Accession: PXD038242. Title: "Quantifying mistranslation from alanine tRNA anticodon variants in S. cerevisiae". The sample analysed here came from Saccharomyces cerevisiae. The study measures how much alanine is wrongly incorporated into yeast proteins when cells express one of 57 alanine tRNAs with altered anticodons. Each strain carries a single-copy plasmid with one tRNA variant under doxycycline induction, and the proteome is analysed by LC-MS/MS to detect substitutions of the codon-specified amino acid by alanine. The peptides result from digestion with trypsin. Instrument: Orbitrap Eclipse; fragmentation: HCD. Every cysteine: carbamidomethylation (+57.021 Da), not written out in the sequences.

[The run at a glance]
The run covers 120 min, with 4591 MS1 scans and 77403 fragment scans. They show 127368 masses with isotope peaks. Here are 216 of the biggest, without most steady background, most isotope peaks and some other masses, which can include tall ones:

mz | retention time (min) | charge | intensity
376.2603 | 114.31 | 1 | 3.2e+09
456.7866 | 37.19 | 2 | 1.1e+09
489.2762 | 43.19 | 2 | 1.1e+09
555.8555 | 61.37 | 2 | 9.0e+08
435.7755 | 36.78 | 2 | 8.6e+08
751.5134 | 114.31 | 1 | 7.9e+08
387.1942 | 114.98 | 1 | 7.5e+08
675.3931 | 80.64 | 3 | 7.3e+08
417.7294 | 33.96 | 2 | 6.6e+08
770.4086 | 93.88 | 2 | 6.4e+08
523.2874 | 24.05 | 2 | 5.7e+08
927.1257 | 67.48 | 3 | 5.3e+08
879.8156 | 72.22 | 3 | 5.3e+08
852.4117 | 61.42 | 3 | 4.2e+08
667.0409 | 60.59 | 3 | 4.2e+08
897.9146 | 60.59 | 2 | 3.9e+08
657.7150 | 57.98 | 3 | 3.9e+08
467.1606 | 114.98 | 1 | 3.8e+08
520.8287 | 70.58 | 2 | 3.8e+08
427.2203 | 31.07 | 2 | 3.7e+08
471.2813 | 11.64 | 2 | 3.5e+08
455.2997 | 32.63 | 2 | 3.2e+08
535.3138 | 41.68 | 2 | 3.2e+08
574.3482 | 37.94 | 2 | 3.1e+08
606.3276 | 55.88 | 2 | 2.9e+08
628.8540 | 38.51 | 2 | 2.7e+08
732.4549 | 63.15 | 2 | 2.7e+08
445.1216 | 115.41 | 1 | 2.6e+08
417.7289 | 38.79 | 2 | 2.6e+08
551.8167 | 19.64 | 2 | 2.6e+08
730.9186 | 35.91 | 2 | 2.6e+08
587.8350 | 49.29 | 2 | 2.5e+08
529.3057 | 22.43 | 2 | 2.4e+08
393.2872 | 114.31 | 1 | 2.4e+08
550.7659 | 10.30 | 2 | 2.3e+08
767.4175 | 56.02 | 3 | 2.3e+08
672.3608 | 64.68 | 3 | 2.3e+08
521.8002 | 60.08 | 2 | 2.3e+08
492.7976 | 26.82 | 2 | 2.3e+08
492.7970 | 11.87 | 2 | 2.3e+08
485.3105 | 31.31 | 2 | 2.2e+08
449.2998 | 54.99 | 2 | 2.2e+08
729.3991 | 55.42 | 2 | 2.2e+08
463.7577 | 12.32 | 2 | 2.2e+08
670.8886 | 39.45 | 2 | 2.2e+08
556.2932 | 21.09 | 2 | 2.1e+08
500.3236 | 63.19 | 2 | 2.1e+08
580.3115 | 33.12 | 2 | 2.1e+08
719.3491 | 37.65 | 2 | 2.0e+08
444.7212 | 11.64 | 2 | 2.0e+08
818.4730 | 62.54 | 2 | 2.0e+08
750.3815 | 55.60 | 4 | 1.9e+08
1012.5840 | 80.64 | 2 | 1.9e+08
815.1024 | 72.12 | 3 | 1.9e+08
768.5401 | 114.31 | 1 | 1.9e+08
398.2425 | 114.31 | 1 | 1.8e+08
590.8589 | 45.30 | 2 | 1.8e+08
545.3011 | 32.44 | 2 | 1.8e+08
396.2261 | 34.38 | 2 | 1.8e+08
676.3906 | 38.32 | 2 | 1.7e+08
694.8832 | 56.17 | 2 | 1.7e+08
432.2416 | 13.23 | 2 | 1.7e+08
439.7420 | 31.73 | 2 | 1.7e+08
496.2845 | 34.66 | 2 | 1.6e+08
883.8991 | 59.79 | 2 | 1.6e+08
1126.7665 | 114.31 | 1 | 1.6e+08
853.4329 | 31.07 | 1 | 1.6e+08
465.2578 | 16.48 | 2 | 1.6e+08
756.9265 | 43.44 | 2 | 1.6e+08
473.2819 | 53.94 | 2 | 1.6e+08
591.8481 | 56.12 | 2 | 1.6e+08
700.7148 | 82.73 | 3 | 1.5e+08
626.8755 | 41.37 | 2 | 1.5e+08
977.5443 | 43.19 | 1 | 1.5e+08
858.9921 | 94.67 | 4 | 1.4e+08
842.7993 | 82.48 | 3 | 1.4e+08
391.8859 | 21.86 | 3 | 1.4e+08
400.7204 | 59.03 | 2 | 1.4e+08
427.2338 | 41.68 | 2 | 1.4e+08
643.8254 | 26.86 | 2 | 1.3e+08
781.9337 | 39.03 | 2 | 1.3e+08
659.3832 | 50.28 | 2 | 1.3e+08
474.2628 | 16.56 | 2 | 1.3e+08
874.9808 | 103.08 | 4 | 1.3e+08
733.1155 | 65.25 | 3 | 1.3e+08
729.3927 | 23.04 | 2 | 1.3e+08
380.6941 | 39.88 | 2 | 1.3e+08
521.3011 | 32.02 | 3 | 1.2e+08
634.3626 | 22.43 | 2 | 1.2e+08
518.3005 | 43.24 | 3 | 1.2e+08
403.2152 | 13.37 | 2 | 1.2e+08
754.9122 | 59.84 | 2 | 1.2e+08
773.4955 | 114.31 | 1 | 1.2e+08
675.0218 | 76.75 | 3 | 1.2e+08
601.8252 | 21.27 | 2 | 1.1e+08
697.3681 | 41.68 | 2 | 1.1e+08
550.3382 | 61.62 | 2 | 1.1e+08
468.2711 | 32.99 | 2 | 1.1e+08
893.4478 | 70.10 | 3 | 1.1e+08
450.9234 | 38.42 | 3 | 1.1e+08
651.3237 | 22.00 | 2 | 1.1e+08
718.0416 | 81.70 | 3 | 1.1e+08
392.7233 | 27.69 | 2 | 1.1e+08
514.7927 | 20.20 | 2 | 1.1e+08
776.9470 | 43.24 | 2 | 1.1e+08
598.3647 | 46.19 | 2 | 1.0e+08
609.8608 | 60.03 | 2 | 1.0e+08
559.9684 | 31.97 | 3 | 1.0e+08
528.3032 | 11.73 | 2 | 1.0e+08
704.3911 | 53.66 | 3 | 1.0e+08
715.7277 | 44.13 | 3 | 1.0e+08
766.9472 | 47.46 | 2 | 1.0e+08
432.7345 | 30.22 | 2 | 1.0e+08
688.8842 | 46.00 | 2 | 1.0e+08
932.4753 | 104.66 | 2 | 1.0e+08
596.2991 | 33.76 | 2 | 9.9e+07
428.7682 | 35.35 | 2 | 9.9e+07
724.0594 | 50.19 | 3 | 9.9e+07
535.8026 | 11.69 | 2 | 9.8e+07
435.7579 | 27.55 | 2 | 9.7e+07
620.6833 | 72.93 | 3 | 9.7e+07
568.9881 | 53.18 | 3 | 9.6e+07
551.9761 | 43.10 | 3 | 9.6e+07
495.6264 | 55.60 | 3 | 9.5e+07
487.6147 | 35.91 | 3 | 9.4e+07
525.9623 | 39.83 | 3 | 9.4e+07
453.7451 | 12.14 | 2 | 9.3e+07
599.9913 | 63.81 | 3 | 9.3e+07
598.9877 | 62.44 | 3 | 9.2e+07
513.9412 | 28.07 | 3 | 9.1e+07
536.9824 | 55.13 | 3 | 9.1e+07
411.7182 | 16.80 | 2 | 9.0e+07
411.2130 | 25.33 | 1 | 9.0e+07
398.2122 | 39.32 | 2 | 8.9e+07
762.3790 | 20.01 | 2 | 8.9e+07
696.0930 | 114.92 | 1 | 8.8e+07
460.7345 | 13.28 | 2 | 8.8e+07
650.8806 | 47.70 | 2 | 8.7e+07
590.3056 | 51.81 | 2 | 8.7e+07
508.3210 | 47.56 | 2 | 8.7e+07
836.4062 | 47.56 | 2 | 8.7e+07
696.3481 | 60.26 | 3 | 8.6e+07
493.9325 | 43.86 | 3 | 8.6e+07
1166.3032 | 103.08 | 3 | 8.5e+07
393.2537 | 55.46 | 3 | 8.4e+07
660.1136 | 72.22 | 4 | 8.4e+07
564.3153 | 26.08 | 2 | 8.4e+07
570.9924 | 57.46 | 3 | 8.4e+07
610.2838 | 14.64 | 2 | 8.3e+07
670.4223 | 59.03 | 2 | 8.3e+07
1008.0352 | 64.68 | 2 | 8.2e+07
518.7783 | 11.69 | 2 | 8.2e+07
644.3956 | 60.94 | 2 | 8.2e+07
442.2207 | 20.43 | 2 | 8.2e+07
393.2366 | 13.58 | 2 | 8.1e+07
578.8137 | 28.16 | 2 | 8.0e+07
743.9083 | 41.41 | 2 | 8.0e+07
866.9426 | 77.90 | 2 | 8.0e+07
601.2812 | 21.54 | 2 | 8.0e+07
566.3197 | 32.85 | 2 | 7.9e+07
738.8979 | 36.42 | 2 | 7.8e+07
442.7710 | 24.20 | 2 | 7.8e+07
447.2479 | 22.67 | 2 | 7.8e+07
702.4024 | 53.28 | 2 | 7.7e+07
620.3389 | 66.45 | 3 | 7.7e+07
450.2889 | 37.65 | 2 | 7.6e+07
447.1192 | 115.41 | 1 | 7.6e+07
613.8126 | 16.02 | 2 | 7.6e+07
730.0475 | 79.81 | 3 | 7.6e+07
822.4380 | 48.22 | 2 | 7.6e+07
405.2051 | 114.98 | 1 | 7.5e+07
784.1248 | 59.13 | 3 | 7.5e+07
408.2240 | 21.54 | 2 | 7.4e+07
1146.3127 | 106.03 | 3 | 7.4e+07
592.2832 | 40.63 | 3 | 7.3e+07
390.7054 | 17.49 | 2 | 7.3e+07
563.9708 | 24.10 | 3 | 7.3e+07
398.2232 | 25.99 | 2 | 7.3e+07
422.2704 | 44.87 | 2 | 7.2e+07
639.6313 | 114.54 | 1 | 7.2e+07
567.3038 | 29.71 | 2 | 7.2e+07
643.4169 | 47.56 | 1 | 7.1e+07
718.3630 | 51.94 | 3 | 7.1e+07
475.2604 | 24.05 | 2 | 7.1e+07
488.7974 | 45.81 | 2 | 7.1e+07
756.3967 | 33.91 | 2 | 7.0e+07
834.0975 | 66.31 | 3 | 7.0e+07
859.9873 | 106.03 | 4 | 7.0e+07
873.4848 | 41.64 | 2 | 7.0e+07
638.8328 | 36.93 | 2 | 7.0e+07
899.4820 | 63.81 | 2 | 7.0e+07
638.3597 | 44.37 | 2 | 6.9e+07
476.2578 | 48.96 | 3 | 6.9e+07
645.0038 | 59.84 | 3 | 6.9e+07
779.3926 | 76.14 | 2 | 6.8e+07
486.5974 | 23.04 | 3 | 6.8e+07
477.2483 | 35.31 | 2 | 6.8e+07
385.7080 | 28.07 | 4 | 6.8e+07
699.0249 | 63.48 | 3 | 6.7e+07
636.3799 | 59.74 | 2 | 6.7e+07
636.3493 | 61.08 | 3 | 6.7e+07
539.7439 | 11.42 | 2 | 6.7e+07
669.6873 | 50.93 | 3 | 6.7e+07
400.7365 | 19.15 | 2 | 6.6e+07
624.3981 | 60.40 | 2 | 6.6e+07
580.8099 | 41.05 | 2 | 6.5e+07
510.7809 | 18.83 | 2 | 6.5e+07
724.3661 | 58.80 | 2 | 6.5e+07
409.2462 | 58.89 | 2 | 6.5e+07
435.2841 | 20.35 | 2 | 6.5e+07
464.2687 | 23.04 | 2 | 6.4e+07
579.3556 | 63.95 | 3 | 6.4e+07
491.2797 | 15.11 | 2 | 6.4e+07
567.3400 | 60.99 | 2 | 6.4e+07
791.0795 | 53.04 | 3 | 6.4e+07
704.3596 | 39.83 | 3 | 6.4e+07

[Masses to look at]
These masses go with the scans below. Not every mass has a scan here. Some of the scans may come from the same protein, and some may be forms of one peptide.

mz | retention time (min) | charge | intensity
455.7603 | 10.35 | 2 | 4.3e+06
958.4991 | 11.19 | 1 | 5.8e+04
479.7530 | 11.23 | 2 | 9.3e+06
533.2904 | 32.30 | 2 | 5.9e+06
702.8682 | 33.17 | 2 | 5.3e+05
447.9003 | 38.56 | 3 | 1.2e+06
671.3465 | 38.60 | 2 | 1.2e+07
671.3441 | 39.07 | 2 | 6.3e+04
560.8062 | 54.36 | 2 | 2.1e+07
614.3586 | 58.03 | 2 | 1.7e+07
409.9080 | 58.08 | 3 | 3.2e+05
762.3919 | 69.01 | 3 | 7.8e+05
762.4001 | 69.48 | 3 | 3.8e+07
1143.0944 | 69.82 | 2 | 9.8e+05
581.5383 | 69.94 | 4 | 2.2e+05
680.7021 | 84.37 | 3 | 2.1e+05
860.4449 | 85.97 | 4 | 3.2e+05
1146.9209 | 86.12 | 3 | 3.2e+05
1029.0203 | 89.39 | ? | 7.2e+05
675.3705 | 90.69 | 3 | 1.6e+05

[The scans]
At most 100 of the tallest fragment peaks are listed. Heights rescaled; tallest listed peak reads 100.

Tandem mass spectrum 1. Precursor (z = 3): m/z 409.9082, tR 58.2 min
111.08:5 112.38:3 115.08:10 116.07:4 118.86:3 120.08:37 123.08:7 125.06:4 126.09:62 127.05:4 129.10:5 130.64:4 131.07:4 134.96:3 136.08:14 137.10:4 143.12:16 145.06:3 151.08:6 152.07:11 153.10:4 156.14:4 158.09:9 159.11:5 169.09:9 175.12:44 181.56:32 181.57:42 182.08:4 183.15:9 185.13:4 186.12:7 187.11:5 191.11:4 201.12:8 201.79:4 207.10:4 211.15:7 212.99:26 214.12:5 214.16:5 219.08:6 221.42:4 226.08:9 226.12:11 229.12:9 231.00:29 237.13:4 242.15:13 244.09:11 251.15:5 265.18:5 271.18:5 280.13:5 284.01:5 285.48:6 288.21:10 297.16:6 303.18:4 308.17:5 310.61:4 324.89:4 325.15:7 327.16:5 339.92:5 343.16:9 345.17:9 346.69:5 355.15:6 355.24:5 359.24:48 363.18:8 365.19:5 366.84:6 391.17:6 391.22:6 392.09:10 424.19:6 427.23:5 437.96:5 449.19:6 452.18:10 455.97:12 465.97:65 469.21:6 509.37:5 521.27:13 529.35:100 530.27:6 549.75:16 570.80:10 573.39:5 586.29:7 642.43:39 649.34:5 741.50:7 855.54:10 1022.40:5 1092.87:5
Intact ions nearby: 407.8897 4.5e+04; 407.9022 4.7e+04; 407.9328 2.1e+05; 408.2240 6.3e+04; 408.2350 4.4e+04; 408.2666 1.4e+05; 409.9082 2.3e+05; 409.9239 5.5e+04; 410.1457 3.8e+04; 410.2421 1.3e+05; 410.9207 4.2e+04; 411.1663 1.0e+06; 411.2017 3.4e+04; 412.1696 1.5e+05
Ranked matches:
#1 GSVENVIK[+42.0106]AIR (prob. 0.99)
From: Glycine--tRNA ligase 1, mitochondrial (GRS1, P38088)
Interpreted peaks: 529.35 (y4), 126.09 (immonium K(ac)-NH3), 359.24 (y3), 175.12 (y1), 642.43 (y5), 143.12 (immonium K(ac)), 226.12 (b3-H2O), 855.54 (y7), 288.21 (y2), 343.16 (internal VEN), 158.09 (y1-NH3), 325.15 (internal VEN-H2O), 741.50 (y6), 586.29 (b6), 469.21 (b5-H2O), 271.18 (y2-NH3), 265.18 (y4++), 355.24 (internal IK[+42.0106]A), 127.05 (b2-H2O), 145.06 (b2)

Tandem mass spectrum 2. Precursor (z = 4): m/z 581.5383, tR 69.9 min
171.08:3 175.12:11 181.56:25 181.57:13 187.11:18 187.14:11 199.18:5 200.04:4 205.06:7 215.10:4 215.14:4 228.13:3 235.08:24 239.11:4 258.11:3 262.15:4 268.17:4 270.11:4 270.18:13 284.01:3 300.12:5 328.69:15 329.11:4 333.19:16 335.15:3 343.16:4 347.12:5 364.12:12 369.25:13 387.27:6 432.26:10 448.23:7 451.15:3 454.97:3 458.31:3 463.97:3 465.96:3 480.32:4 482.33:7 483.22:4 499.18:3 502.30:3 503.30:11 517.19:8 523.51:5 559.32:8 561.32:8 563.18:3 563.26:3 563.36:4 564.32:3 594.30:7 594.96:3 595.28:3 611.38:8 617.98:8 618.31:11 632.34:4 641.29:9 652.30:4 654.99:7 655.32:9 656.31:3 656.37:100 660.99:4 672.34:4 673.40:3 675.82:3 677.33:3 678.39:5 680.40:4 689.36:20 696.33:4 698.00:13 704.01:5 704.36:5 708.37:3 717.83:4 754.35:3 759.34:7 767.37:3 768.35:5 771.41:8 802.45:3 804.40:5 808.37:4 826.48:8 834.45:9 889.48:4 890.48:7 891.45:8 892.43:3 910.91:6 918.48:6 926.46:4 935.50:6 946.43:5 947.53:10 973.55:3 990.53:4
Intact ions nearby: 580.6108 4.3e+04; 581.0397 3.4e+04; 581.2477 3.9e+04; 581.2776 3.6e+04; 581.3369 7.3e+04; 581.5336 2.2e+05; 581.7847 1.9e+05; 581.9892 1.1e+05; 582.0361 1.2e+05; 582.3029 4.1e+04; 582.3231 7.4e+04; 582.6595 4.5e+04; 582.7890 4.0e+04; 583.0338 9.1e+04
Ranked matches:
#1 DVQEAGS[+79.9663]TEPIVKTVGEAVASR (prob. 0.55)
#2 DVQEAGST[+79.9663]EPIVKTVGEAVASR (prob. 0.35)
The site of the modification is ambiguous.
From: Glycine--tRNA ligase 1, mitochondrial (GRS1, P38088)
Interpreted peaks for the leading candidate: 689.36 (y7), 187.11 (a2), 333.19 (y3), 503.30 (y5), 175.12 (y1), 618.31 (y18+++ M+1), 432.26 (y4), 771.41 (y8-NH3), 617.98 (y18+++), 594.30 (y17+++), 759.34 (b14-H2O++), 910.91 (b17++), 768.35 (b14++), 946.43 (b18++), 889.48 (y9), 343.16 (b3), 660.99 (y19+++), 215.10 (b2), 717.83 (b13++), 632.34 (y6), 672.34 (y7-NH3), 926.46 (y18++), 262.15 (y2), 258.11 (internal EAG)

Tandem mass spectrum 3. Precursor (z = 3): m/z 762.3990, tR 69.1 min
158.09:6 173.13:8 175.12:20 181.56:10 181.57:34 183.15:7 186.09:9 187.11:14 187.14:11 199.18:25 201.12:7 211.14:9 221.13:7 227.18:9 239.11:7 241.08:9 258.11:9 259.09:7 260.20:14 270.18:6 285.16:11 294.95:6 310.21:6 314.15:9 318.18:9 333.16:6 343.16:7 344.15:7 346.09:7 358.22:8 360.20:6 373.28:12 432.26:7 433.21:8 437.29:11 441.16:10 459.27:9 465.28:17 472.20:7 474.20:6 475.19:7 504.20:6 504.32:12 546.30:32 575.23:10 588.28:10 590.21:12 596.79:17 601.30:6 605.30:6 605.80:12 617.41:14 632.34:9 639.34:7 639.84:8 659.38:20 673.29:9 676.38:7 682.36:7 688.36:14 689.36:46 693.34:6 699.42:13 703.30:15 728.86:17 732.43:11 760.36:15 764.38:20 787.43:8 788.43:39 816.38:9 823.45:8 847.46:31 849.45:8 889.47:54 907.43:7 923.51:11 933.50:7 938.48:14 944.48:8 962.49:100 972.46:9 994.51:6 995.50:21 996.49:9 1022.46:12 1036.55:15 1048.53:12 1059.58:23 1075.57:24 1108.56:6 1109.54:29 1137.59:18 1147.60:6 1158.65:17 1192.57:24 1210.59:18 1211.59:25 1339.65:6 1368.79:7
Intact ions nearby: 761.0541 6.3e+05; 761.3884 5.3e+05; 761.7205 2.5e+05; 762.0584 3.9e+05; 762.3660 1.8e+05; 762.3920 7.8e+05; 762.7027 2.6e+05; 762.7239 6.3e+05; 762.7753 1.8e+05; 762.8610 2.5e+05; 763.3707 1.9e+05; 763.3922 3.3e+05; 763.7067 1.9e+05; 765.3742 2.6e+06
Ranked matches:
#1 DVQEAGSTEPIVK[+42.0106]TVGEAVASR (prob. 0.99)
From: Glycine--tRNA ligase 1, mitochondrial (GRS1, P38088)
Interpreted peaks: 889.47 (y9), 689.36 (y7), 788.43 (y8), 1059.58 (y10), 175.12 (y1), 1158.65 (y11), 187.11 (a2), 632.34 (y6), 472.20 (b4), 676.38 (y13-NH3++), 343.16 (b3), 1368.79 (y13), 432.26 (y4), 158.09 (y1-NH3)
Likely co-fragmented peptide: IITHPNFNGNTLDNDIMLIK/3 at m/z 761.73, with 227.18 (b2), 260.20 (y2), 373.28 (y3), 465.28 (b4), 504.32 (y4), 617.41 (y5), 732.43 (y6), 823.45 (b7), 994.51 (b9), 1108.56 (b10)

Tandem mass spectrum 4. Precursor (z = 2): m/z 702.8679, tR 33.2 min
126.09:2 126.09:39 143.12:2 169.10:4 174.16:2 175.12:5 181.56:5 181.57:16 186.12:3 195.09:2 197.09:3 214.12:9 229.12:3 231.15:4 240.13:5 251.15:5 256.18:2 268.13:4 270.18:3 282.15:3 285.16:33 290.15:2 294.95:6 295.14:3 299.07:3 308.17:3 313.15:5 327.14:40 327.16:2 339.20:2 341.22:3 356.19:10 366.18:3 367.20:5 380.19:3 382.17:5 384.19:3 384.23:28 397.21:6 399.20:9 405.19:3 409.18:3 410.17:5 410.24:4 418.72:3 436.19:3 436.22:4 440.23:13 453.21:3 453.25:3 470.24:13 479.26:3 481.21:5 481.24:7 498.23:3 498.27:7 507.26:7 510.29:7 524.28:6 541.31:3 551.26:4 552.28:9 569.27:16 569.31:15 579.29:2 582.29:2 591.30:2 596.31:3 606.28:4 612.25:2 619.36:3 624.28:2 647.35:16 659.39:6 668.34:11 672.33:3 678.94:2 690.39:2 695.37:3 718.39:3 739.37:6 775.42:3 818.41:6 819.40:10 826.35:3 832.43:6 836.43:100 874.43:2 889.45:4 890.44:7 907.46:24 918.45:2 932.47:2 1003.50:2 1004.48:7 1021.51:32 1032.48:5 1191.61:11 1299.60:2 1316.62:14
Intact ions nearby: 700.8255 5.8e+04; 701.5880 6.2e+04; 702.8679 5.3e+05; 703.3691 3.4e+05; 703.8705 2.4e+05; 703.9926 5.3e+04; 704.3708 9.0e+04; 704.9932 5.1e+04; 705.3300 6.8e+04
Ranked matches:
#1 VNK[+42.0106]NAPAVELHGN (prob. 0.99)
From: Fatty acid synthase subunit alpha (FAS2, P19097)
Interpreted peaks: 836.43 (y8), 327.14 (y3), 126.09 (immonium K(ac)-NH3), 285.16 (internal NK[+42.0106]), 1021.51 (y10), 384.23 (b3), 907.46 (y9), 569.27 (y5), 647.35 (internal PAVELH), 569.31 (b5), 470.24 (internal NK[+42.0106]NA), 440.23 (y4), 1191.61 (y11), 668.34 (y6), 356.19 (internal K[+42.0106]NA), 819.40 (y8-NH3), 214.12 (b2), 399.20 (internal NK[+42.0106]N), 552.28 (b5-NH3), 481.24 (b4-NH3), 498.27 (b4), 890.44 (y9-NH3), 510.29 (internal PAVEL), 1004.48 (y10-NH3), 397.21 (internal PAVE), 739.37 (y7), 818.41 (y8-H2O), 251.15 (internal LH), 367.20 (b3-NH3), 240.13 (internal APA), 889.45 (y9-H2O), 169.10 (internal AP), 551.26 (y5-H2O), 596.31 (y11++), 308.17 (internal LHG), 541.31 (a5), 479.26 (internal VELH), 380.19 (internal ELH), 197.09 (b2-NH3), 186.12 (a2), 418.72 (y8++), 229.12 (internal VE), 453.25 (internal K[+42.0106]NAP), 339.20 (internal APAV), 143.12 (immonium K(ac)), 1003.50 (y10-H2O), 195.09 (internal HG)

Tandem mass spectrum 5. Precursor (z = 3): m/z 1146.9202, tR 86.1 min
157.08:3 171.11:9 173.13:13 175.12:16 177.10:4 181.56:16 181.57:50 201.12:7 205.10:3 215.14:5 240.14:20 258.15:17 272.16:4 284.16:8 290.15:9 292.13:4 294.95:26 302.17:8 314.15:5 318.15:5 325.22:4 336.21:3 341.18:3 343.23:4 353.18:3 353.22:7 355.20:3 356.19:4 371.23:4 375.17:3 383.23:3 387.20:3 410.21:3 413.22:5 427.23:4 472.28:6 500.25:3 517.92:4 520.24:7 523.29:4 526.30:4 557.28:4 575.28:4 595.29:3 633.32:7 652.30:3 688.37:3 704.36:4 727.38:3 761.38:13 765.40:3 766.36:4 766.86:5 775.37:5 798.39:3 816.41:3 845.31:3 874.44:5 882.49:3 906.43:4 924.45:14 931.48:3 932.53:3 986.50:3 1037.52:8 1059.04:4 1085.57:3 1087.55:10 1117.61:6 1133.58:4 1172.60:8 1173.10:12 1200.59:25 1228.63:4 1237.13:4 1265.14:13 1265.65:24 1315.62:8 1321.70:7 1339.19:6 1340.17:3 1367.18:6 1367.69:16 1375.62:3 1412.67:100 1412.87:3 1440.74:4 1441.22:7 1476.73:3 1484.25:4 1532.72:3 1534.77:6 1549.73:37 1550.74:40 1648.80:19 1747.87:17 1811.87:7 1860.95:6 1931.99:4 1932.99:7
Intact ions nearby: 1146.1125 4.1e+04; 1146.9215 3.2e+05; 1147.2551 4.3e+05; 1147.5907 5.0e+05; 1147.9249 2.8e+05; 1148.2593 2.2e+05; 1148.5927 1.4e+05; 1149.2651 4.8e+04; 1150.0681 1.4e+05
Ranked matches:
#1 AVSITSFGFGQK[+42.0106]GGQAIVVHPDYLYGAITEDR (prob. 0.99)
From: Fatty acid synthase subunit alpha (FAS2, P19097)
Interpreted peaks: 1412.67 (y12), 1550.74 (y13 M+1), 1549.73 (y13), 1200.59 (y10), 1265.65 (b12), 240.14 (b3-H2O), 1648.80 (y14), 258.15 (b3), 1747.87 (y15), 175.12 (y1), 1367.69 (y25++ M+1), 924.45 (y8), 761.38 (y7), 173.13 (internal SI-CO), 1265.14 (y23++), 1173.10 (y21++ M+1), 1087.55 (y20++), 171.11 (b2), 290.15 (y2), 302.17 (internal SIT), 1037.52 (y9), 1172.60 (y21++), 284.16 (internal SIT-H2O), 1315.62 (y11), 633.32 (y5), 1932.99 (y17 M+1), 201.12 (internal SI), 520.24 (y4), 353.22 (b4-H2O), 1367.18 (y25++), 1860.95 (y16), 1534.77 (y28++), 472.28 (b5), 413.22 (internal GQK[+42.0106]G), 215.14 (internal IT), 874.44 (y15++), 775.37 (y13++), 314.15 (internal GGQA), 766.86 (y13-H2O++ M+1), 292.13 (internal SFG), 371.23 (b4), 1059.04 (y19++), 177.10 (internal FG-CO), 1931.99 (y17), 1484.25 (y27++), 766.36 (y13-H2O++), 906.43 (y8-H2O), 704.36 (y6), 343.23 (a4), 356.19 (internal GQK[+42.0106]), 205.10 (internal FG), 688.37 (b7-H2O), 1532.72 (y13-NH3), 652.30 (internal PDYLY), 336.21 (internal VVH)

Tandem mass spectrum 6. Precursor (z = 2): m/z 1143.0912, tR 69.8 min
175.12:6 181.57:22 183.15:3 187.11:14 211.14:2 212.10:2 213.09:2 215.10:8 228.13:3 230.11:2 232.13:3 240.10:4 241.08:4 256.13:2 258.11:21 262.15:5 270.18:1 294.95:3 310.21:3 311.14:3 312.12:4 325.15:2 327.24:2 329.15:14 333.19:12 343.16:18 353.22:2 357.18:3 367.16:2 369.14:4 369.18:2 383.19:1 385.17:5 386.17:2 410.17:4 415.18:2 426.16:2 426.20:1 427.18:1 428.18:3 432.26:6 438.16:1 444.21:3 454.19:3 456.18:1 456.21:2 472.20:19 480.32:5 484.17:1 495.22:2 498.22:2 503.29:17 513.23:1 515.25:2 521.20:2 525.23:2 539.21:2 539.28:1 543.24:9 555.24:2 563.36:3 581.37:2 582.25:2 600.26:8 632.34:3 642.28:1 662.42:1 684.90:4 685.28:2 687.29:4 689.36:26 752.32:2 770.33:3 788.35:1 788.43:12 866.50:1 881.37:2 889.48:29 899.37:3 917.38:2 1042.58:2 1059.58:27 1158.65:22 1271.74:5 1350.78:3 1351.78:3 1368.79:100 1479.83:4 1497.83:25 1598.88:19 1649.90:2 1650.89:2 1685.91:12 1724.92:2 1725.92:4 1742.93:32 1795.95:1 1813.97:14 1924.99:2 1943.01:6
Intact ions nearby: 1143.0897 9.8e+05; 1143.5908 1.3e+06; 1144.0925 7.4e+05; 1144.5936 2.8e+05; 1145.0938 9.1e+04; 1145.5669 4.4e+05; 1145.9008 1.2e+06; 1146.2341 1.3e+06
The same neutral mass as scan 3, at another charge. Shared peaks include that scan's y4, y6, y7, y8, y9, y10, y11 and y13.
Ranked matches:
#1 DVQEAGSTEPIVK[+42.0106]TVGEAVASR (prob. 0.99)
From: Glycine--tRNA ligase 1, mitochondrial (GRS1, P38088)
Interpreted peaks: 1368.79 (y13), 1742.93 (y17), 889.48 (y9), 1059.58 (y10), 689.36 (y7), 1497.83 (y14), 1158.65 (y11), 258.11 (internal QE), 1598.88 (y15), 472.20 (b4), 343.16 (b3), 503.29 (y5), 1813.97 (y18), 187.11 (a2), 329.15 (internal QEA), 1685.91 (y16), 333.19 (y3), 788.43 (y8), 543.24 (b5), 215.10 (b2), 600.26 (b6), 432.26 (y4), 175.12 (y1), 1943.01 (y19), 1271.74 (y12), 480.32 (internal PIVK[+42.0106]), 262.15 (y2), 1479.83 (y14-H2O), 240.10 (internal QE-H2O), 687.29 (b7), 1725.92 (y17-H2O M+1), 684.90 (y13++), 454.19 (b4-H2O), 899.37 (b9-H2O), 632.34 (y6), 357.18 (internal VQE), 311.14 (internal QEA-H2O), 228.13 (internal VQ), 444.21 (a4), 770.33 (b8-H2O), 183.15 (internal PI-CO), 310.21 (internal PIV), 1351.78 (y13-H2O M+1), 1350.78 (y13-H2O), 230.11 (internal QE-CO), 325.15 (b3-H2O), 1724.92 (y17-H2O), 211.14 (internal PI), 515.25 (a5), 525.23 (b5-H2O), 386.17 (internal QEAG), 582.25 (b6-H2O), 581.37 (internal PIVK[+42.0106]T), 415.18 (internal STEP), 917.38 (b9), 1924.99 (y19-H2O), 1795.95 (y18-H2O), 788.35 (b8), 270.18 (internal VK[+42.0106])

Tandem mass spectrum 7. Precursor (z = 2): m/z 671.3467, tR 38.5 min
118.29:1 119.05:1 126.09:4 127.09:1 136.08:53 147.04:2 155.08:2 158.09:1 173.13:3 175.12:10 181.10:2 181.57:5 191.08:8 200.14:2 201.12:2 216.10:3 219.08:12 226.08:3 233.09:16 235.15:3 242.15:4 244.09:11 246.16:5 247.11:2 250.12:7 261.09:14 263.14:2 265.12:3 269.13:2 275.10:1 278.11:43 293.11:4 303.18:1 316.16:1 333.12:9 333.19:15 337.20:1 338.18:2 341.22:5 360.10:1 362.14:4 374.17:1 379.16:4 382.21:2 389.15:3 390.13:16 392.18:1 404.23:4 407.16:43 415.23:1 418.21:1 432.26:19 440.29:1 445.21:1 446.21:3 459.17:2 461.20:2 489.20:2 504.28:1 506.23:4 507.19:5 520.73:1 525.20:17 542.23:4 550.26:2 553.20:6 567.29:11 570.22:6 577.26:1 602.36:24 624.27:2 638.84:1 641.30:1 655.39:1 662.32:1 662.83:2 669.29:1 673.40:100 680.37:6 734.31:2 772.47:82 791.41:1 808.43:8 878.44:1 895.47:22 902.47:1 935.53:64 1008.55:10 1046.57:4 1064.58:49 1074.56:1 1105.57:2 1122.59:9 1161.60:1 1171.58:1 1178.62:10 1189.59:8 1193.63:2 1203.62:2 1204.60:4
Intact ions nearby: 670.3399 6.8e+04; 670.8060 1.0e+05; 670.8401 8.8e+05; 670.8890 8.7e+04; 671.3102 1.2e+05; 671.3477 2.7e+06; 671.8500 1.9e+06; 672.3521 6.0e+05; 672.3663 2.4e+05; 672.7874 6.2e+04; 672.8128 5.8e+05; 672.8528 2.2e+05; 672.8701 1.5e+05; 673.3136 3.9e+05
Ranked matches:
#1 YNEYVAK[+42.0106]VSAR (prob. 0.99)
From: Fatty acid synthase subunit alpha (FAS2, P19097)
Interpreted peaks: 673.40 (y6), 772.47 (y7), 935.53 (y8), 136.08 (immonium Y), 1064.58 (y9), 407.16 (b3), 278.11 (b2), 602.36 (y5), 432.26 (y4), 390.13 (b3-NH3), 333.19 (y3), 261.09 (b2-NH3), 244.09 (internal NE), 1178.62 (y10), 175.12 (y1), 250.12 (a2), 570.22 (b4), 553.20 (b4-NH3), 341.22 (internal VAK[+42.0106]), 246.16 (y2), 242.15 (internal AK[+42.0106]), 379.16 (a3), 1046.57 (y9-H2O), 126.09 (immonium K(ac)-NH3), 293.11 (internal EY), 506.23 (internal NEYV), 542.23 (a4), 265.12 (internal EY-CO), 226.08 (internal NE-H2O), 389.15 (b3-H2O), 235.15 (internal YV-CO), 216.10 (internal NE-CO), 263.14 (internal YV), 662.83 (parent-NH3++), 374.17 (internal EYV-H2O), 1161.60 (y10-NH3), 669.29 (b5), 415.23 (y4-NH3), 641.30 (a5), 316.16 (y3-NH3), 337.20 (y6++), 275.10 (internal EY-H2O), 158.09 (y1-NH3), 504.28 (internal YVAK[+42.0106]), 440.29 (internal VAK[+42.0106]V), 392.18 (internal EYV), 655.39 (y6-H2O)

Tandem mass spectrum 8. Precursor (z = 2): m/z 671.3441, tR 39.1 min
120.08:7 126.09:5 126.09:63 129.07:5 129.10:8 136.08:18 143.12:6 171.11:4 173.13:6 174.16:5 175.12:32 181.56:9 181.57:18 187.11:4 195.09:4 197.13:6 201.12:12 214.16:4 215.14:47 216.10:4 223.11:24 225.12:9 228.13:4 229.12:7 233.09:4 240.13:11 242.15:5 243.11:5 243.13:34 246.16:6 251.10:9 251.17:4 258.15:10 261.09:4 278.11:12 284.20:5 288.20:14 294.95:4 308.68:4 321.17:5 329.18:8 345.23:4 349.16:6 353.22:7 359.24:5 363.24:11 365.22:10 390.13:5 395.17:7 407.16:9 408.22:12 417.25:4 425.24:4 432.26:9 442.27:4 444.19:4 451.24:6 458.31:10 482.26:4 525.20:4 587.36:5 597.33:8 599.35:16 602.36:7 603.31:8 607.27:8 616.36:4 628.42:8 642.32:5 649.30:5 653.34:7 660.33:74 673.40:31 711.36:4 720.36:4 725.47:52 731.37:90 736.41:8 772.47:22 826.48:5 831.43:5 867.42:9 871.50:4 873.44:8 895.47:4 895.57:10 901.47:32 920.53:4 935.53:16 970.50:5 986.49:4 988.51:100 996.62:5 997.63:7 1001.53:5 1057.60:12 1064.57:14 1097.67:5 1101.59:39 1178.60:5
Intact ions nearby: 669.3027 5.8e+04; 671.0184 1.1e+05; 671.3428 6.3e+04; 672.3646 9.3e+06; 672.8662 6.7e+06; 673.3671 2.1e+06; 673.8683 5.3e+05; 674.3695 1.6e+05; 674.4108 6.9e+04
Same precursor as scan 7. The peaks in common include scan 7's y1, y2, y4, y5, y6, y7, y8 and y9.
Ranked matches:
#1 YNEYVAK[+42.0106]VSAR (prob. 0.98)
From: Fatty acid synthase subunit alpha (FAS2, P19097)
Interpreted peaks: 126.09 (immonium K(ac)-NH3), 175.12 (y1), 673.40 (y6), 772.47 (y7), 136.08 (immonium Y), 935.53 (y8), 1064.57 (y9), 278.11 (b2), 432.26 (y4), 407.16 (b3), 602.36 (y5), 246.16 (y2), 143.12 (immonium K(ac)), 390.13 (b3-NH3), 261.09 (b2-NH3)

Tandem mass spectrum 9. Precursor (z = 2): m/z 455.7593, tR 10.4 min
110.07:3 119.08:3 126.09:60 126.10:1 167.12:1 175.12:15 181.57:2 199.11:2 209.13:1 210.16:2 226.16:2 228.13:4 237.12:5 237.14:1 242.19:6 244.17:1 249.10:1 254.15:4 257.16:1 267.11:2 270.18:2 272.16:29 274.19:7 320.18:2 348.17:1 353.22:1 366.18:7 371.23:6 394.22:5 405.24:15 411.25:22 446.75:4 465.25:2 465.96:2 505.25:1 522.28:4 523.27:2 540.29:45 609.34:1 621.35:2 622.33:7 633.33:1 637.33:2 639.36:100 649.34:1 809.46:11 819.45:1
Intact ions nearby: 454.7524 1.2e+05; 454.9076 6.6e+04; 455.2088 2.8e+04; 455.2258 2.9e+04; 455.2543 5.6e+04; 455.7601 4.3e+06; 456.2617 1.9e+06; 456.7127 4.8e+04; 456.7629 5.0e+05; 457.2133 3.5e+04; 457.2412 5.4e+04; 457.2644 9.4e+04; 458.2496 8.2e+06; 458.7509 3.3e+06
Ranked matches:
#1 TK[+42.0106]VEHVR (prob. 0.99)
From: Glycine--tRNA ligase 1, mitochondrial (GRS1, P38088)
Interpreted peaks: 639.36 (y5), 126.09 (immonium K(ac)-NH3), 540.29 (y4), 272.16 (b2), 411.25 (y3), 405.24 (y6++), 175.12 (y1), 809.46 (y6), 274.19 (y2), 366.18 (internal VEH), 622.33 (y5-NH3), 242.19 (internal K[+42.0106]V-CO), 371.23 (b3), 394.22 (y3-NH3), 254.15 (b2-H2O), 446.75 (parent-H2O++), 522.28 (y4-H2O), 110.07 (immonium H), 267.11 (internal EH), 465.25 (internal VEHV), 523.27 (y4-NH3), 621.35 (y5-H2O), 320.18 (y5++), 637.33 (b5), 270.18 (internal K[+42.0106]V), 249.10 (internal EH-H2O), 237.14 (internal HV), 353.22 (b3-H2O), 244.17 (a2), 257.16 (y2-NH3), 348.17 (internal VEH-H2O), 609.34 (a5)

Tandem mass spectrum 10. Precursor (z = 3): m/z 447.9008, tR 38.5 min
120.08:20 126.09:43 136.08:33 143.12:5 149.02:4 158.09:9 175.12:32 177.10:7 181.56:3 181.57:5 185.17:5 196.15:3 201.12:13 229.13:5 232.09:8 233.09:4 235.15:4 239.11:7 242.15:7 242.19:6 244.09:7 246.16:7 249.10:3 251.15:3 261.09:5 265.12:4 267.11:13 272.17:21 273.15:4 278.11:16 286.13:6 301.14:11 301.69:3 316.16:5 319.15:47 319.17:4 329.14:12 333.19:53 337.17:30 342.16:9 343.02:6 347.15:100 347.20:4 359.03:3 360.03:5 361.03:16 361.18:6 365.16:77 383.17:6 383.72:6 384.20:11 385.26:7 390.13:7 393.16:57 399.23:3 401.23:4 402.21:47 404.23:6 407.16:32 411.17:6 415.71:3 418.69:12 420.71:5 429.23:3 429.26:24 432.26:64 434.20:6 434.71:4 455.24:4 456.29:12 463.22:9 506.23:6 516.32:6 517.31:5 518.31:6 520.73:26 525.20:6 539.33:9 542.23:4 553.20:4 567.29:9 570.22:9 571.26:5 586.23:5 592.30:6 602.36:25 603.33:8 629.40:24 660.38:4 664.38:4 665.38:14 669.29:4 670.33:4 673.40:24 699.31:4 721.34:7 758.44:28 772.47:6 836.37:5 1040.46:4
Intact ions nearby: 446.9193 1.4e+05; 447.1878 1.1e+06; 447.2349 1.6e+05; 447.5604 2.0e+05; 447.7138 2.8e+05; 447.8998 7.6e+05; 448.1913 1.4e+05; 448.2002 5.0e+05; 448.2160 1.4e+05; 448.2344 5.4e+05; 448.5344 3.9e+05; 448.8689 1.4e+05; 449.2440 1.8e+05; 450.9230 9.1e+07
Same neutral mass as scan 7, at another charge and at about the same time. Shared peaks include scan 7's b5, y1, y2, y3, y4, y5, y6 and y7.
Ranked matches:
#1 YNEYVAK[+42.0106]VSAR (prob. 0.99)
From: Fatty acid synthase subunit alpha (FAS2, P19097)
Interpreted peaks: 432.26 (y4), 333.19 (y3), 126.09 (immonium K(ac)-NH3), 136.08 (immonium Y), 407.16 (b3), 175.12 (y1), 602.36 (y5), 673.40 (y6), 278.11 (b2), 463.22 (internal EYVA), 570.22 (b4), 158.09 (y1-NH3), 246.16 (y2), 390.13 (b3-NH3), 506.23 (internal NEYV), 772.47 (y7), 261.09 (b2-NH3), 229.13 (y2-NH3), 143.12 (immonium K(ac)), 316.16 (y3-NH3), 542.23 (a4), 553.20 (b4-NH3), 669.29 (b5), 301.69 (y5++)

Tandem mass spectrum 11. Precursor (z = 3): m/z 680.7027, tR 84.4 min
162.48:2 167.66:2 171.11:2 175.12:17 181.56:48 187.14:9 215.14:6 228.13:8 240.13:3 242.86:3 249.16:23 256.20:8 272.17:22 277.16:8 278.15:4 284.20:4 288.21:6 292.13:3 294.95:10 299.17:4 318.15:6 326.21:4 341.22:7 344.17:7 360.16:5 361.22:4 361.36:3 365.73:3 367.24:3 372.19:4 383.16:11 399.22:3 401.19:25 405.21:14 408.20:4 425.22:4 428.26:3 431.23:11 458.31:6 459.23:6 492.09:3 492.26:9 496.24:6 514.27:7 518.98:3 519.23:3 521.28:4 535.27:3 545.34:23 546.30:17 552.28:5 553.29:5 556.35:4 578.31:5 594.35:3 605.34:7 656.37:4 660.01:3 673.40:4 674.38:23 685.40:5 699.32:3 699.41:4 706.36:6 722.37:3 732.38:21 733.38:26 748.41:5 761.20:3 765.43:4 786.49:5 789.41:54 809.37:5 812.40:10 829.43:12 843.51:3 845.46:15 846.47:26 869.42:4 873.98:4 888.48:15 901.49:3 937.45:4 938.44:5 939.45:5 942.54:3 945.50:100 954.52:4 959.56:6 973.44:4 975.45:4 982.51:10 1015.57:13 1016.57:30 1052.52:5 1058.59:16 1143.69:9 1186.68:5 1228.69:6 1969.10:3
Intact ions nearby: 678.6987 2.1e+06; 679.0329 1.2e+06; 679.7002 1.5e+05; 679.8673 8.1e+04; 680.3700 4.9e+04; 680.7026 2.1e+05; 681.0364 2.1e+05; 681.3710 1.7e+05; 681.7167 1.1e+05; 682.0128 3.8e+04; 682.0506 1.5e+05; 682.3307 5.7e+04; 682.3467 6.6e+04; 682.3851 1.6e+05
Ranked matches:
#1 IYQFLM[+15.9949]K[+42.0106]IGVDESK[+42.0106]LR (prob. 0.90)
From: Glycine--tRNA ligase 1, mitochondrial (GRS1, P38088)
Interpreted peaks: 945.50 (y8), 789.41 (y6), 545.34 (y4), 674.38 (y5), 249.16 (a2), 175.12 (y1), 1058.59 (y9), 888.48 (y7), 405.21 (b3), 431.23 (internal LM[+15.9949]K[+42.0106]), 982.51 (b7), 812.40 (b6), 277.16 (b2), 341.22 (internal K[+42.0106]IG), 1228.69 (y10), 288.21 (y2), 458.31 (y3), 552.28 (b4), 748.41 (b6-CH4SO), 656.37 (y5-H2O), 408.20 (internal FLM[+15.9949])

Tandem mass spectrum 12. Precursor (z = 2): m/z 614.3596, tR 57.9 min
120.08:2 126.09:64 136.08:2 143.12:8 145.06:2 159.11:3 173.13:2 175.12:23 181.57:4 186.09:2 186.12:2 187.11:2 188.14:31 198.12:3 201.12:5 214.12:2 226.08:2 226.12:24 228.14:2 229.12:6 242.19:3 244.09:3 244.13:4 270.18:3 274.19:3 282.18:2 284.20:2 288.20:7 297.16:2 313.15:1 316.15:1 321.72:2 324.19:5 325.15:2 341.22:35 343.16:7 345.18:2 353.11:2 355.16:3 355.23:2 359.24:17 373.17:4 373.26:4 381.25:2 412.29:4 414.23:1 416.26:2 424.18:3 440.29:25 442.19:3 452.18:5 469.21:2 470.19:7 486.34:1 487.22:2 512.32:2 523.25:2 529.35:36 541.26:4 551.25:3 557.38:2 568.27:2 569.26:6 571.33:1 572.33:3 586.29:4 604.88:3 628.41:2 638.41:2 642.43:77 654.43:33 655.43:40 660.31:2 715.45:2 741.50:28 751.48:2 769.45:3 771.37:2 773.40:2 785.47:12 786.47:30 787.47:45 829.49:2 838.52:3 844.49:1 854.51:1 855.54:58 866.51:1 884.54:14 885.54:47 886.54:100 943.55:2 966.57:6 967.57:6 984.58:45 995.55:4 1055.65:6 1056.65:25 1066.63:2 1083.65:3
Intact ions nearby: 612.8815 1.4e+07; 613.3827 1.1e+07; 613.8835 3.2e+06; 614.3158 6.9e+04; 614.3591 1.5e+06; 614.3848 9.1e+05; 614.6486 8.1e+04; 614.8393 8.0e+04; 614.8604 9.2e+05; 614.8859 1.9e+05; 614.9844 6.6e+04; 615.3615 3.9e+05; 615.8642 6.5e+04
The same neutral mass as scan 1, in a different charge state and at about the same time. The peaks in common include scan 1's b6, y1, y2, y3, y4, y5, y6 and y7.
Ranked matches:
#1 GSVENVIK[+42.0106]AIR (prob. 0.99)
From: Glycine--tRNA ligase 1, mitochondrial (GRS1, P38088)
Interpreted peaks: 642.43 (y5), 126.09 (immonium K(ac)-NH3), 855.54 (y7), 984.58 (y8), 529.35 (y4), 741.50 (y6), 226.12 (b3-H2O), 175.12 (y1), 359.24 (y3), 143.12 (immonium K(ac)), 288.20 (y2), 470.19 (b5-NH3), 343.16 (internal VEN), 966.57 (y8-H2O), 967.57 (y8-NH3), 569.26 (b6-NH3), 586.29 (b6), 244.13 (b3), 373.17 (b4), 1083.65 (y9), 355.16 (b4-H2O), 838.52 (y7-NH3), 469.21 (b5-H2O), 345.18 (a4), 487.22 (b5), 568.27 (b6-H2O), 321.72 (y5++), 325.15 (internal VEN-H2O), 355.23 (internal IK[+42.0106]A), 145.06 (b2), 1066.63 (y9-NH3), 512.32 (y4-NH3), 316.15 (internal SVE)

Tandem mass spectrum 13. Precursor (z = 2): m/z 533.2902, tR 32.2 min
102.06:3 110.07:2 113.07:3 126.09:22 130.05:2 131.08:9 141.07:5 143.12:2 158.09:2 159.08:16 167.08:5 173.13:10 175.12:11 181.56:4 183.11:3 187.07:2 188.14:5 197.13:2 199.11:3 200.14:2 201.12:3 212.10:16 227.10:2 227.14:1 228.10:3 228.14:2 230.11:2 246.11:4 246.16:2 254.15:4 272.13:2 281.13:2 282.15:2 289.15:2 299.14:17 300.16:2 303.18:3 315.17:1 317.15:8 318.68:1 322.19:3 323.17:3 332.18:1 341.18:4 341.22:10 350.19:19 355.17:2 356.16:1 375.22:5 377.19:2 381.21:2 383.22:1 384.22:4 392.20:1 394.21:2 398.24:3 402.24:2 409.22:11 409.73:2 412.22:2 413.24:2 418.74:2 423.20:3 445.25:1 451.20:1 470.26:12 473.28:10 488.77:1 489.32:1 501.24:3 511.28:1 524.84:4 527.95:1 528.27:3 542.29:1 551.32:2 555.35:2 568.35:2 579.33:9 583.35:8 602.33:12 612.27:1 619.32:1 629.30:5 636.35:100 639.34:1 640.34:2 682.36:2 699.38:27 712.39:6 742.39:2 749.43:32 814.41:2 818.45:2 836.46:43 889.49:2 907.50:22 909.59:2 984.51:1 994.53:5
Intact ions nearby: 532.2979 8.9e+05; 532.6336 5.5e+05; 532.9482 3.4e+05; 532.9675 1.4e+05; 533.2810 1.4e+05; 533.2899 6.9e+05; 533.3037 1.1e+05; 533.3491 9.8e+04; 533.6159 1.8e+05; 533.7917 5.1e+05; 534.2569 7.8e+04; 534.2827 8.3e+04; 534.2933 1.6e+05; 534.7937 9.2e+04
Ranked matches:
#1 ASASIGK[+42.0106]SFR (prob. 0.99)
From: Glycine--tRNA ligase 1, mitochondrial (GRS1, P38088) (or a close relative)
Interpreted peaks: 636.35 (y5), 836.46 (y7), 749.43 (y6), 907.50 (y8), 126.09 (immonium K(ac)-NH3), 299.14 (b4-H2O), 212.10 (b3-H2O), 159.08 (b2), 175.12 (y1), 409.22 (y3), 341.22 (internal IGK[+42.0106]), 173.13 (internal SI-CO), 131.08 (a2), 579.33 (y4), 317.15 (b4), 141.07 (b2-H2O), 375.22 (y6++), 994.53 (y9), 246.11 (internal SAS), 228.10 (internal SAS-H2O), 322.19 (y2), 201.12 (internal SI), 183.11 (internal SI-H2O), 412.22 (b5-H2O), 200.14 (internal GK[+42.0106]-CO), 143.12 (immonium K(ac)), 889.49 (y8-H2O), 818.45 (y7-H2O), 409.73 (y7-H2O++), 158.09 (y1-NH3), 228.14 (internal GK[+42.0106]), 289.15 (a4), 418.74 (y7++), 640.34 (b7-NH3), 230.11 (b3), 619.32 (y5-NH3), 488.77 (y9-H2O++), 315.17 (internal GK[+42.0106]S), 445.25 (y8-H2O++), 392.20 (y3-NH3), 318.68 (y5++)

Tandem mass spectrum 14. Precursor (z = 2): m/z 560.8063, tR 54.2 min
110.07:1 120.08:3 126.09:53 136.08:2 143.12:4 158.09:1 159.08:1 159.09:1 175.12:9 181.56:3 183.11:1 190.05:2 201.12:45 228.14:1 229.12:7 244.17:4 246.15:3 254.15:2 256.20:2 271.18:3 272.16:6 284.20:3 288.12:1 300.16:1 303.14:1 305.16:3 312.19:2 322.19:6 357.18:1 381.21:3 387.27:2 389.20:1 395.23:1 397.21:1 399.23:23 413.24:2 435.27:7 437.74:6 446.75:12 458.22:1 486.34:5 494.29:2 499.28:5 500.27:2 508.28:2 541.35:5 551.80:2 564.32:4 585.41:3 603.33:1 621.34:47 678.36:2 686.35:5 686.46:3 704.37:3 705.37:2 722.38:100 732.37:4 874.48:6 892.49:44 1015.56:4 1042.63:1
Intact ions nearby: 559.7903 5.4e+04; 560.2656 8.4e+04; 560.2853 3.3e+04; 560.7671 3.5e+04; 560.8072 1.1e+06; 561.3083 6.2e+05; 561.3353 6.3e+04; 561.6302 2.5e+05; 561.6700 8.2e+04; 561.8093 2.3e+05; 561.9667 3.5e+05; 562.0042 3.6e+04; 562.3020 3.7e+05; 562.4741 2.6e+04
Ranked matches:
#1 DLK[+42.0106]TGEIFR (prob. 0.99)
From: Glycine--tRNA ligase 1, mitochondrial (GRS1, P38088)
Interpreted peaks: 722.38 (y6), 126.09 (immonium K(ac)-NH3), 621.34 (y5), 201.12 (a2), 892.49 (y7), 399.23 (b3), 446.75 (y7++), 175.12 (y1), 435.27 (y3), 229.12 (b2), 322.19 (y2), 272.16 (internal K[+42.0106]T), 437.74 (y7-H2O++), 874.48 (y7-H2O), 564.32 (y4), 143.12 (immonium K(ac)), 244.17 (internal K[+42.0106]T-CO), 305.16 (y2-NH3), 284.20 (internal LK[+42.0106]), 704.37 (y6-H2O), 381.21 (b3-H2O), 120.08 (immonium F), 500.27 (b4), 256.20 (internal LK[+42.0106]-CO), 551.80 (parent-H2O++), 494.29 (y8-H2O++), 254.15 (internal K[+42.0106]T-H2O), 458.22 (internal K[+42.0106]TGE), 288.12 (internal TGE), 300.16 (internal GEI), 158.09 (y1-NH3), 603.33 (y5-H2O), 159.08 (internal TG)

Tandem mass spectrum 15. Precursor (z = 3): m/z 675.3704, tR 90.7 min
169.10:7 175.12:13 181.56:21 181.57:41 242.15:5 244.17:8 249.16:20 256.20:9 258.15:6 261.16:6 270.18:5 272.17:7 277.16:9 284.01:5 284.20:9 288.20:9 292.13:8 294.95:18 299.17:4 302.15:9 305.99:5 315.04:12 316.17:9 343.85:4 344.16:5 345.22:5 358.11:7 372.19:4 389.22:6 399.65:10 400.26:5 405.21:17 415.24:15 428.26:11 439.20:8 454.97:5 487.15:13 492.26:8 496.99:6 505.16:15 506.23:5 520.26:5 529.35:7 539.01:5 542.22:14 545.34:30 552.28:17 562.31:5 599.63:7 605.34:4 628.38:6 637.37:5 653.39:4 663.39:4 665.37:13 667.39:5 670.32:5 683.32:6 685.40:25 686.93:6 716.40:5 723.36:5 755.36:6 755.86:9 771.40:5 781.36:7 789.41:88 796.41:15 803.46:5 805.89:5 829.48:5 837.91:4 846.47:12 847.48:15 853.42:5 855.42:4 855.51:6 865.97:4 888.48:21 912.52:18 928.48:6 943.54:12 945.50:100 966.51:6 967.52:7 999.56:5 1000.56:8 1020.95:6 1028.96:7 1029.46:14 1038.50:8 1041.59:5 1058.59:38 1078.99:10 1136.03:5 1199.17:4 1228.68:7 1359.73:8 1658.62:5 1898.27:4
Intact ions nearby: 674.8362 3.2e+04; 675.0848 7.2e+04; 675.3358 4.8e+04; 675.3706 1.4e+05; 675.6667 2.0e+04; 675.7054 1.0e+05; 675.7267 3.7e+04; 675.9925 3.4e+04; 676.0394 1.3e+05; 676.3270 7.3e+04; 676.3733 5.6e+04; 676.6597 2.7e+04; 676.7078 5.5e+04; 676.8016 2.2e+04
Compared with scan 11, this peptide measures about 16.00 Da lighter. Recurring here: scan 11's y1, y2, y4, y6, y7, y8, y9 and y10. Moved by the same mass: that scan's b6 to 796.41, b7 to 966.51.
Ranked matches:
#1 IYQFLMK[+42.0106]IGVDESK[+42.0106]LR (prob. 0.90)
From: Glycine--tRNA ligase 1, mitochondrial (GRS1, P38088)
Interpreted peaks: 945.50 (y8), 789.41 (y6), 1058.59 (y9), 545.34 (y4), 888.48 (y7), 249.16 (a2), 552.28 (b4), 405.21 (b3), 415.24 (internal LMK[+42.0106]), 796.41 (b6), 665.37 (b5), 175.12 (y1), 277.16 (b2), 288.20 (y2), 1359.73 (y11), 439.20 (internal YQF), 967.52 (b7 M+1), 1228.68 (y10), 928.48 (y8-NH3), 966.51 (b7), 389.22 (internal QFL), 270.18 (internal IGV), 771.40 (y6-H2O), 637.37 (a5), 520.26 (internal QFLM), 562.31 (internal FLMK[+42.0106]), 865.97 (y14-NH3++)

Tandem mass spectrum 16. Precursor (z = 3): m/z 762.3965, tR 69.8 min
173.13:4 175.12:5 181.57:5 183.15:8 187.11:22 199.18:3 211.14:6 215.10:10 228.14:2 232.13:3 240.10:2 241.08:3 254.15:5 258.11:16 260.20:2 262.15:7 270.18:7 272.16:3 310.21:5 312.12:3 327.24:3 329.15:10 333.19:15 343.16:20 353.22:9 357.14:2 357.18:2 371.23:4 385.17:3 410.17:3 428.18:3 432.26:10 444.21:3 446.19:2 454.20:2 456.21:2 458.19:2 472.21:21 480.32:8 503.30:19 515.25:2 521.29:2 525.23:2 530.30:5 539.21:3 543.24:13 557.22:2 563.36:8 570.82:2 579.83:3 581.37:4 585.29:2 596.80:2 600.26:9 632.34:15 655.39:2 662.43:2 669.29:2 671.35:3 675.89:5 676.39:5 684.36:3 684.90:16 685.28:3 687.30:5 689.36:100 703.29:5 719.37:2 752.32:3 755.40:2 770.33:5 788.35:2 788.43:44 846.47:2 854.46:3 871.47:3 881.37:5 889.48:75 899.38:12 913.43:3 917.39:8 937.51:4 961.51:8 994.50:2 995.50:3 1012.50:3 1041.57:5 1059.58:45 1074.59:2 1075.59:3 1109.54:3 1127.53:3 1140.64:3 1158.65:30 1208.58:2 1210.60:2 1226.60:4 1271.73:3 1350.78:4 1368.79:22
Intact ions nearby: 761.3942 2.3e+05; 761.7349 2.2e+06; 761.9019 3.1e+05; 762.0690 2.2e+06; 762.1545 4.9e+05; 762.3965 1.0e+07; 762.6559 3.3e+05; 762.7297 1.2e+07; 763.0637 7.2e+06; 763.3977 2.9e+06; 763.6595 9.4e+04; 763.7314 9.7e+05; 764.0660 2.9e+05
The same neutral mass as scan 6, at another charge and at about the same time. The peaks in common include scan 6's y7, y8, y9, y10, y11, y12, y13 and y13++.
Ranked matches:
#1 DVQEAGSTEPIVK[+42.0106]TVGEAVASR (prob. 0.99)
From: Glycine--tRNA ligase 1, mitochondrial (GRS1, P38088)
Interpreted peaks: 689.36 (y7), 889.48 (y9), 1059.58 (y10), 788.43 (y8), 1158.65 (y11), 1368.79 (y13), 187.11 (a2), 472.21 (b4), 343.16 (b3), 503.30 (y5), 258.11 (internal QE), 684.90 (y13++), 632.34 (y6), 333.19 (y3), 543.24 (b5), 899.38 (b9-H2O), 432.26 (y4), 329.15 (internal QEA), 215.10 (b2), 353.22 (internal VK[+42.0106]T-H2O), 600.26 (b6), 183.15 (internal PI-CO), 480.32 (internal PIVK[+42.0106]), 917.39 (b9), 262.15 (y2), 270.18 (internal VK[+42.0106]), 211.14 (internal PI), 676.39 (y13-H2O++ M+1), 687.30 (b7), 675.89 (y13-H2O++), 310.21 (internal PIV), 254.15 (internal K[+42.0106]T-H2O), 770.33 (b8-H2O), 1041.57 (y10-H2O), 530.30 (y10++), 175.12 (y1), 371.23 (internal VK[+42.0106]T), 1226.60 (b12), 581.37 (internal PIVK[+42.0106]T), 1350.78 (y13-H2O), 272.16 (internal K[+42.0106]T), 1127.53 (b11), 1140.64 (y11-H2O), 579.83 (y11++), 871.47 (y9-H2O), 671.35 (y7-H2O), 1271.73 (y12), 444.21 (a4), 357.18 (internal VQE), 788.35 (b8), 515.25 (a5), 454.20 (b4-H2O), 240.10 (internal QE-H2O), 521.29 (y10-H2O++), 669.29 (b7-H2O), 1208.58 (b12-H2O), 570.82 (y11-H2O++), 228.14 (internal VQ), 525.23 (b5-H2O)

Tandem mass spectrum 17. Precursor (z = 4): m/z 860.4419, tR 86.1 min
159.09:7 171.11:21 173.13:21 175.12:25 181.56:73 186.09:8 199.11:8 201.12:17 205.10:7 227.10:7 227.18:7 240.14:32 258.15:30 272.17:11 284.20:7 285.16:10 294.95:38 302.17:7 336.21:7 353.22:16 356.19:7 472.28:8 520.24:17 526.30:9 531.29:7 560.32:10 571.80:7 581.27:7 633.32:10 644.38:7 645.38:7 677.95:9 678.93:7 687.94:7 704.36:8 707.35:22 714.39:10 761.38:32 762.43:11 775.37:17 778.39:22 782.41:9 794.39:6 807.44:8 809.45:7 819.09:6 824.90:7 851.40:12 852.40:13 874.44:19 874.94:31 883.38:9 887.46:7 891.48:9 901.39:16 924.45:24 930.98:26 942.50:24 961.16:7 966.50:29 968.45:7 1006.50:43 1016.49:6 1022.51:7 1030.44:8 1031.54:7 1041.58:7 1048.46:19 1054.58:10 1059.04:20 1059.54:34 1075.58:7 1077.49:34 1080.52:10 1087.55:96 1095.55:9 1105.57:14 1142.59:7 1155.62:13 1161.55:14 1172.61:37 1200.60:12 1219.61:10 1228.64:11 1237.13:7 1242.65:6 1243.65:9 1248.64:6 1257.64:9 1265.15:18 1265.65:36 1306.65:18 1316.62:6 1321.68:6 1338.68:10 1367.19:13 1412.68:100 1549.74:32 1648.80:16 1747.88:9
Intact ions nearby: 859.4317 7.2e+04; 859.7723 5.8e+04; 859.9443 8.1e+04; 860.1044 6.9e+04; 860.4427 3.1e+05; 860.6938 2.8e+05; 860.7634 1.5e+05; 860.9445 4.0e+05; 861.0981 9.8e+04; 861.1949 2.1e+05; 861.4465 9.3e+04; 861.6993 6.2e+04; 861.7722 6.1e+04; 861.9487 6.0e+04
The same neutral mass as scan 5, at another charge and at about the same time. The peaks in common include that scan's y14, y15, y15++, y19++, y20++, y21++, y23++ and y25++.
Ranked matches:
#1 AVSITSFGFGQK[+42.0106]GGQAIVVHPDYLYGAITEDR (prob. 0.99)
From: Fatty acid synthase subunit alpha (FAS2, P19097)
Interpreted peaks: 1412.68 (y12), 1087.55 (y20++), 1172.61 (y21++), 1265.65 (b12), 1059.54 (y19++ M+1), 240.14 (b3-H2O), 761.38 (y7), 1549.74 (y13), 874.94 (y15++ M+1), 258.15 (b3), 966.50 (y17++), 930.98 (y16++), 175.12 (y1), 924.45 (y8), 173.13 (internal SI-CO), 171.11 (b2), 1059.04 (y19++), 874.44 (y15++), 1265.15 (y23++), 775.37 (y13++), 520.24 (y4), 201.12 (internal SI), 1648.80 (y14), 353.22 (b4-H2O), 1367.19 (y25++), 1200.60 (y10), 1338.68 (y24++), 633.32 (y5), 285.16 (internal K[+42.0106]GG), 1747.88 (y15), 1095.55 (b11), 704.36 (y6), 186.09 (internal GQ), 472.28 (b5), 336.21 (internal VVH), 356.19 (internal GQK[+42.0106]), 887.46 (b18-NH3++), 824.90 (y14++), 284.20 (internal AIV), 205.10 (internal FG), 302.17 (internal SIT)

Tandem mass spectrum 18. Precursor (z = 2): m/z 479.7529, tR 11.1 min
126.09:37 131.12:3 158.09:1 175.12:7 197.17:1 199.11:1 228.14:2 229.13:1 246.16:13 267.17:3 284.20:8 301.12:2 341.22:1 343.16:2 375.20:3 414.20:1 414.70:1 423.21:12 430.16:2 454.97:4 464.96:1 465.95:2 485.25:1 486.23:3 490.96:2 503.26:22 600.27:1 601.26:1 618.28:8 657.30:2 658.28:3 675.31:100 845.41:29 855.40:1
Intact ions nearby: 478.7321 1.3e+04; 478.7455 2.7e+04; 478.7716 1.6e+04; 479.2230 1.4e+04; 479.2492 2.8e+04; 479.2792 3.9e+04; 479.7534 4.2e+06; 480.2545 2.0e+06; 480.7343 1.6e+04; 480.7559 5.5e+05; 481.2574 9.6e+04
Ranked matches:
#1 LK[+42.0106]GDQEAR (prob. 0.99)
From: Glycine--tRNA ligase 1, mitochondrial (GRS1, P38088)
Interpreted peaks: 675.31 (y6), 126.09 (immonium K(ac)-NH3), 845.41 (y7), 503.26 (y4), 246.16 (y2), 423.21 (y7++), 284.20 (b2), 618.28 (y5), 175.12 (y1), 658.28 (y6-NH3), 267.17 (b2-NH3), 375.20 (y3), 486.23 (y4-NH3), 343.16 (internal K[+42.0106]GD), 228.14 (internal K[+42.0106]G), 430.16 (internal GDQE), 657.30 (y6-H2O), 301.12 (internal GDQ), 601.26 (y5-NH3), 158.09 (y1-NH3), 229.13 (y2-NH3), 485.25 (y4-H2O), 414.70 (y7-NH3++), 341.22 (b3), 414.20 (y7-H2O++)

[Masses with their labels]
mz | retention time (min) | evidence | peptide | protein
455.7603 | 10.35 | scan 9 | TK[+42.0106]VEHVR | GRS1
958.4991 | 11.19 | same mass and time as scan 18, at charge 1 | LK[+42.0106]GDQEAR | GRS1
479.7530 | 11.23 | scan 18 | LK[+42.0106]GDQEAR | GRS1
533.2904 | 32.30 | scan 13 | ASASIGK[+42.0106]SFR | GRS1 (or a close relative)
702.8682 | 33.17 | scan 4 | VNK[+42.0106]NAPAVELHGN | FAS2
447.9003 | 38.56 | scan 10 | YNEYVAK[+42.0106]VSAR | FAS2
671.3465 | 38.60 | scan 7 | YNEYVAK[+42.0106]VSAR | FAS2
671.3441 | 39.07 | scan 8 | YNEYVAK[+42.0106]VSAR | FAS2
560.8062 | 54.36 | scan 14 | DLK[+42.0106]TGEIFR | GRS1
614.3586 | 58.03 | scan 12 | GSVENVIK[+42.0106]AIR | GRS1
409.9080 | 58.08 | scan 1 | GSVENVIK[+42.0106]AIR | GRS1
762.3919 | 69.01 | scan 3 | DVQEAGSTEPIVK[+42.0106]TVGEAVASR | GRS1
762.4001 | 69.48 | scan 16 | DVQEAGSTEPIVK[+42.0106]TVGEAVASR | GRS1
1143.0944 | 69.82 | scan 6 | DVQEAGSTEPIVK[+42.0106]TVGEAVASR | GRS1
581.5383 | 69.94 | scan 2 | DVQEAGS[+79.9663]TEPIVKTVGEAVASR (site uncertain) | GRS1
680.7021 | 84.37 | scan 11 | IYQFLM[+15.9949]K[+42.0106]IGVDESK[+42.0106]LR | GRS1
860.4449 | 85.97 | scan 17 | AVSITSFGFGQK[+42.0106]GGQAIVVHPDYLYGAITEDR | FAS2
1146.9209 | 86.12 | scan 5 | AVSITSFGFGQK[+42.0106]GGQAIVVHPDYLYGAITEDR | FAS2
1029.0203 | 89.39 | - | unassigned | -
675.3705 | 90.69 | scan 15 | IYQFLMK[+42.0106]IGVDESK[+42.0106]LR | GRS1

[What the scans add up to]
- Scans 1, 2, 3, 6, 9, 11, 12, 13, 14, 15, 16 and 18: 7 peptides of Glycine--tRNA ligase 1, mitochondrial (GRS1, P38088). These scans cover residues 124-132, 145-152, 274-283, 331-352, 366-381, 517-523 and 650-660 of its 690 residues. 1 of the peptides could also come from a close relative.
- Scans 4, 5, 7, 8, 10 and 17: 3 peptides of Fatty acid synthase subunit alpha (FAS2, P19097). These scans cover residues 1638-1680 and 1842-1854 of its 1887 residues.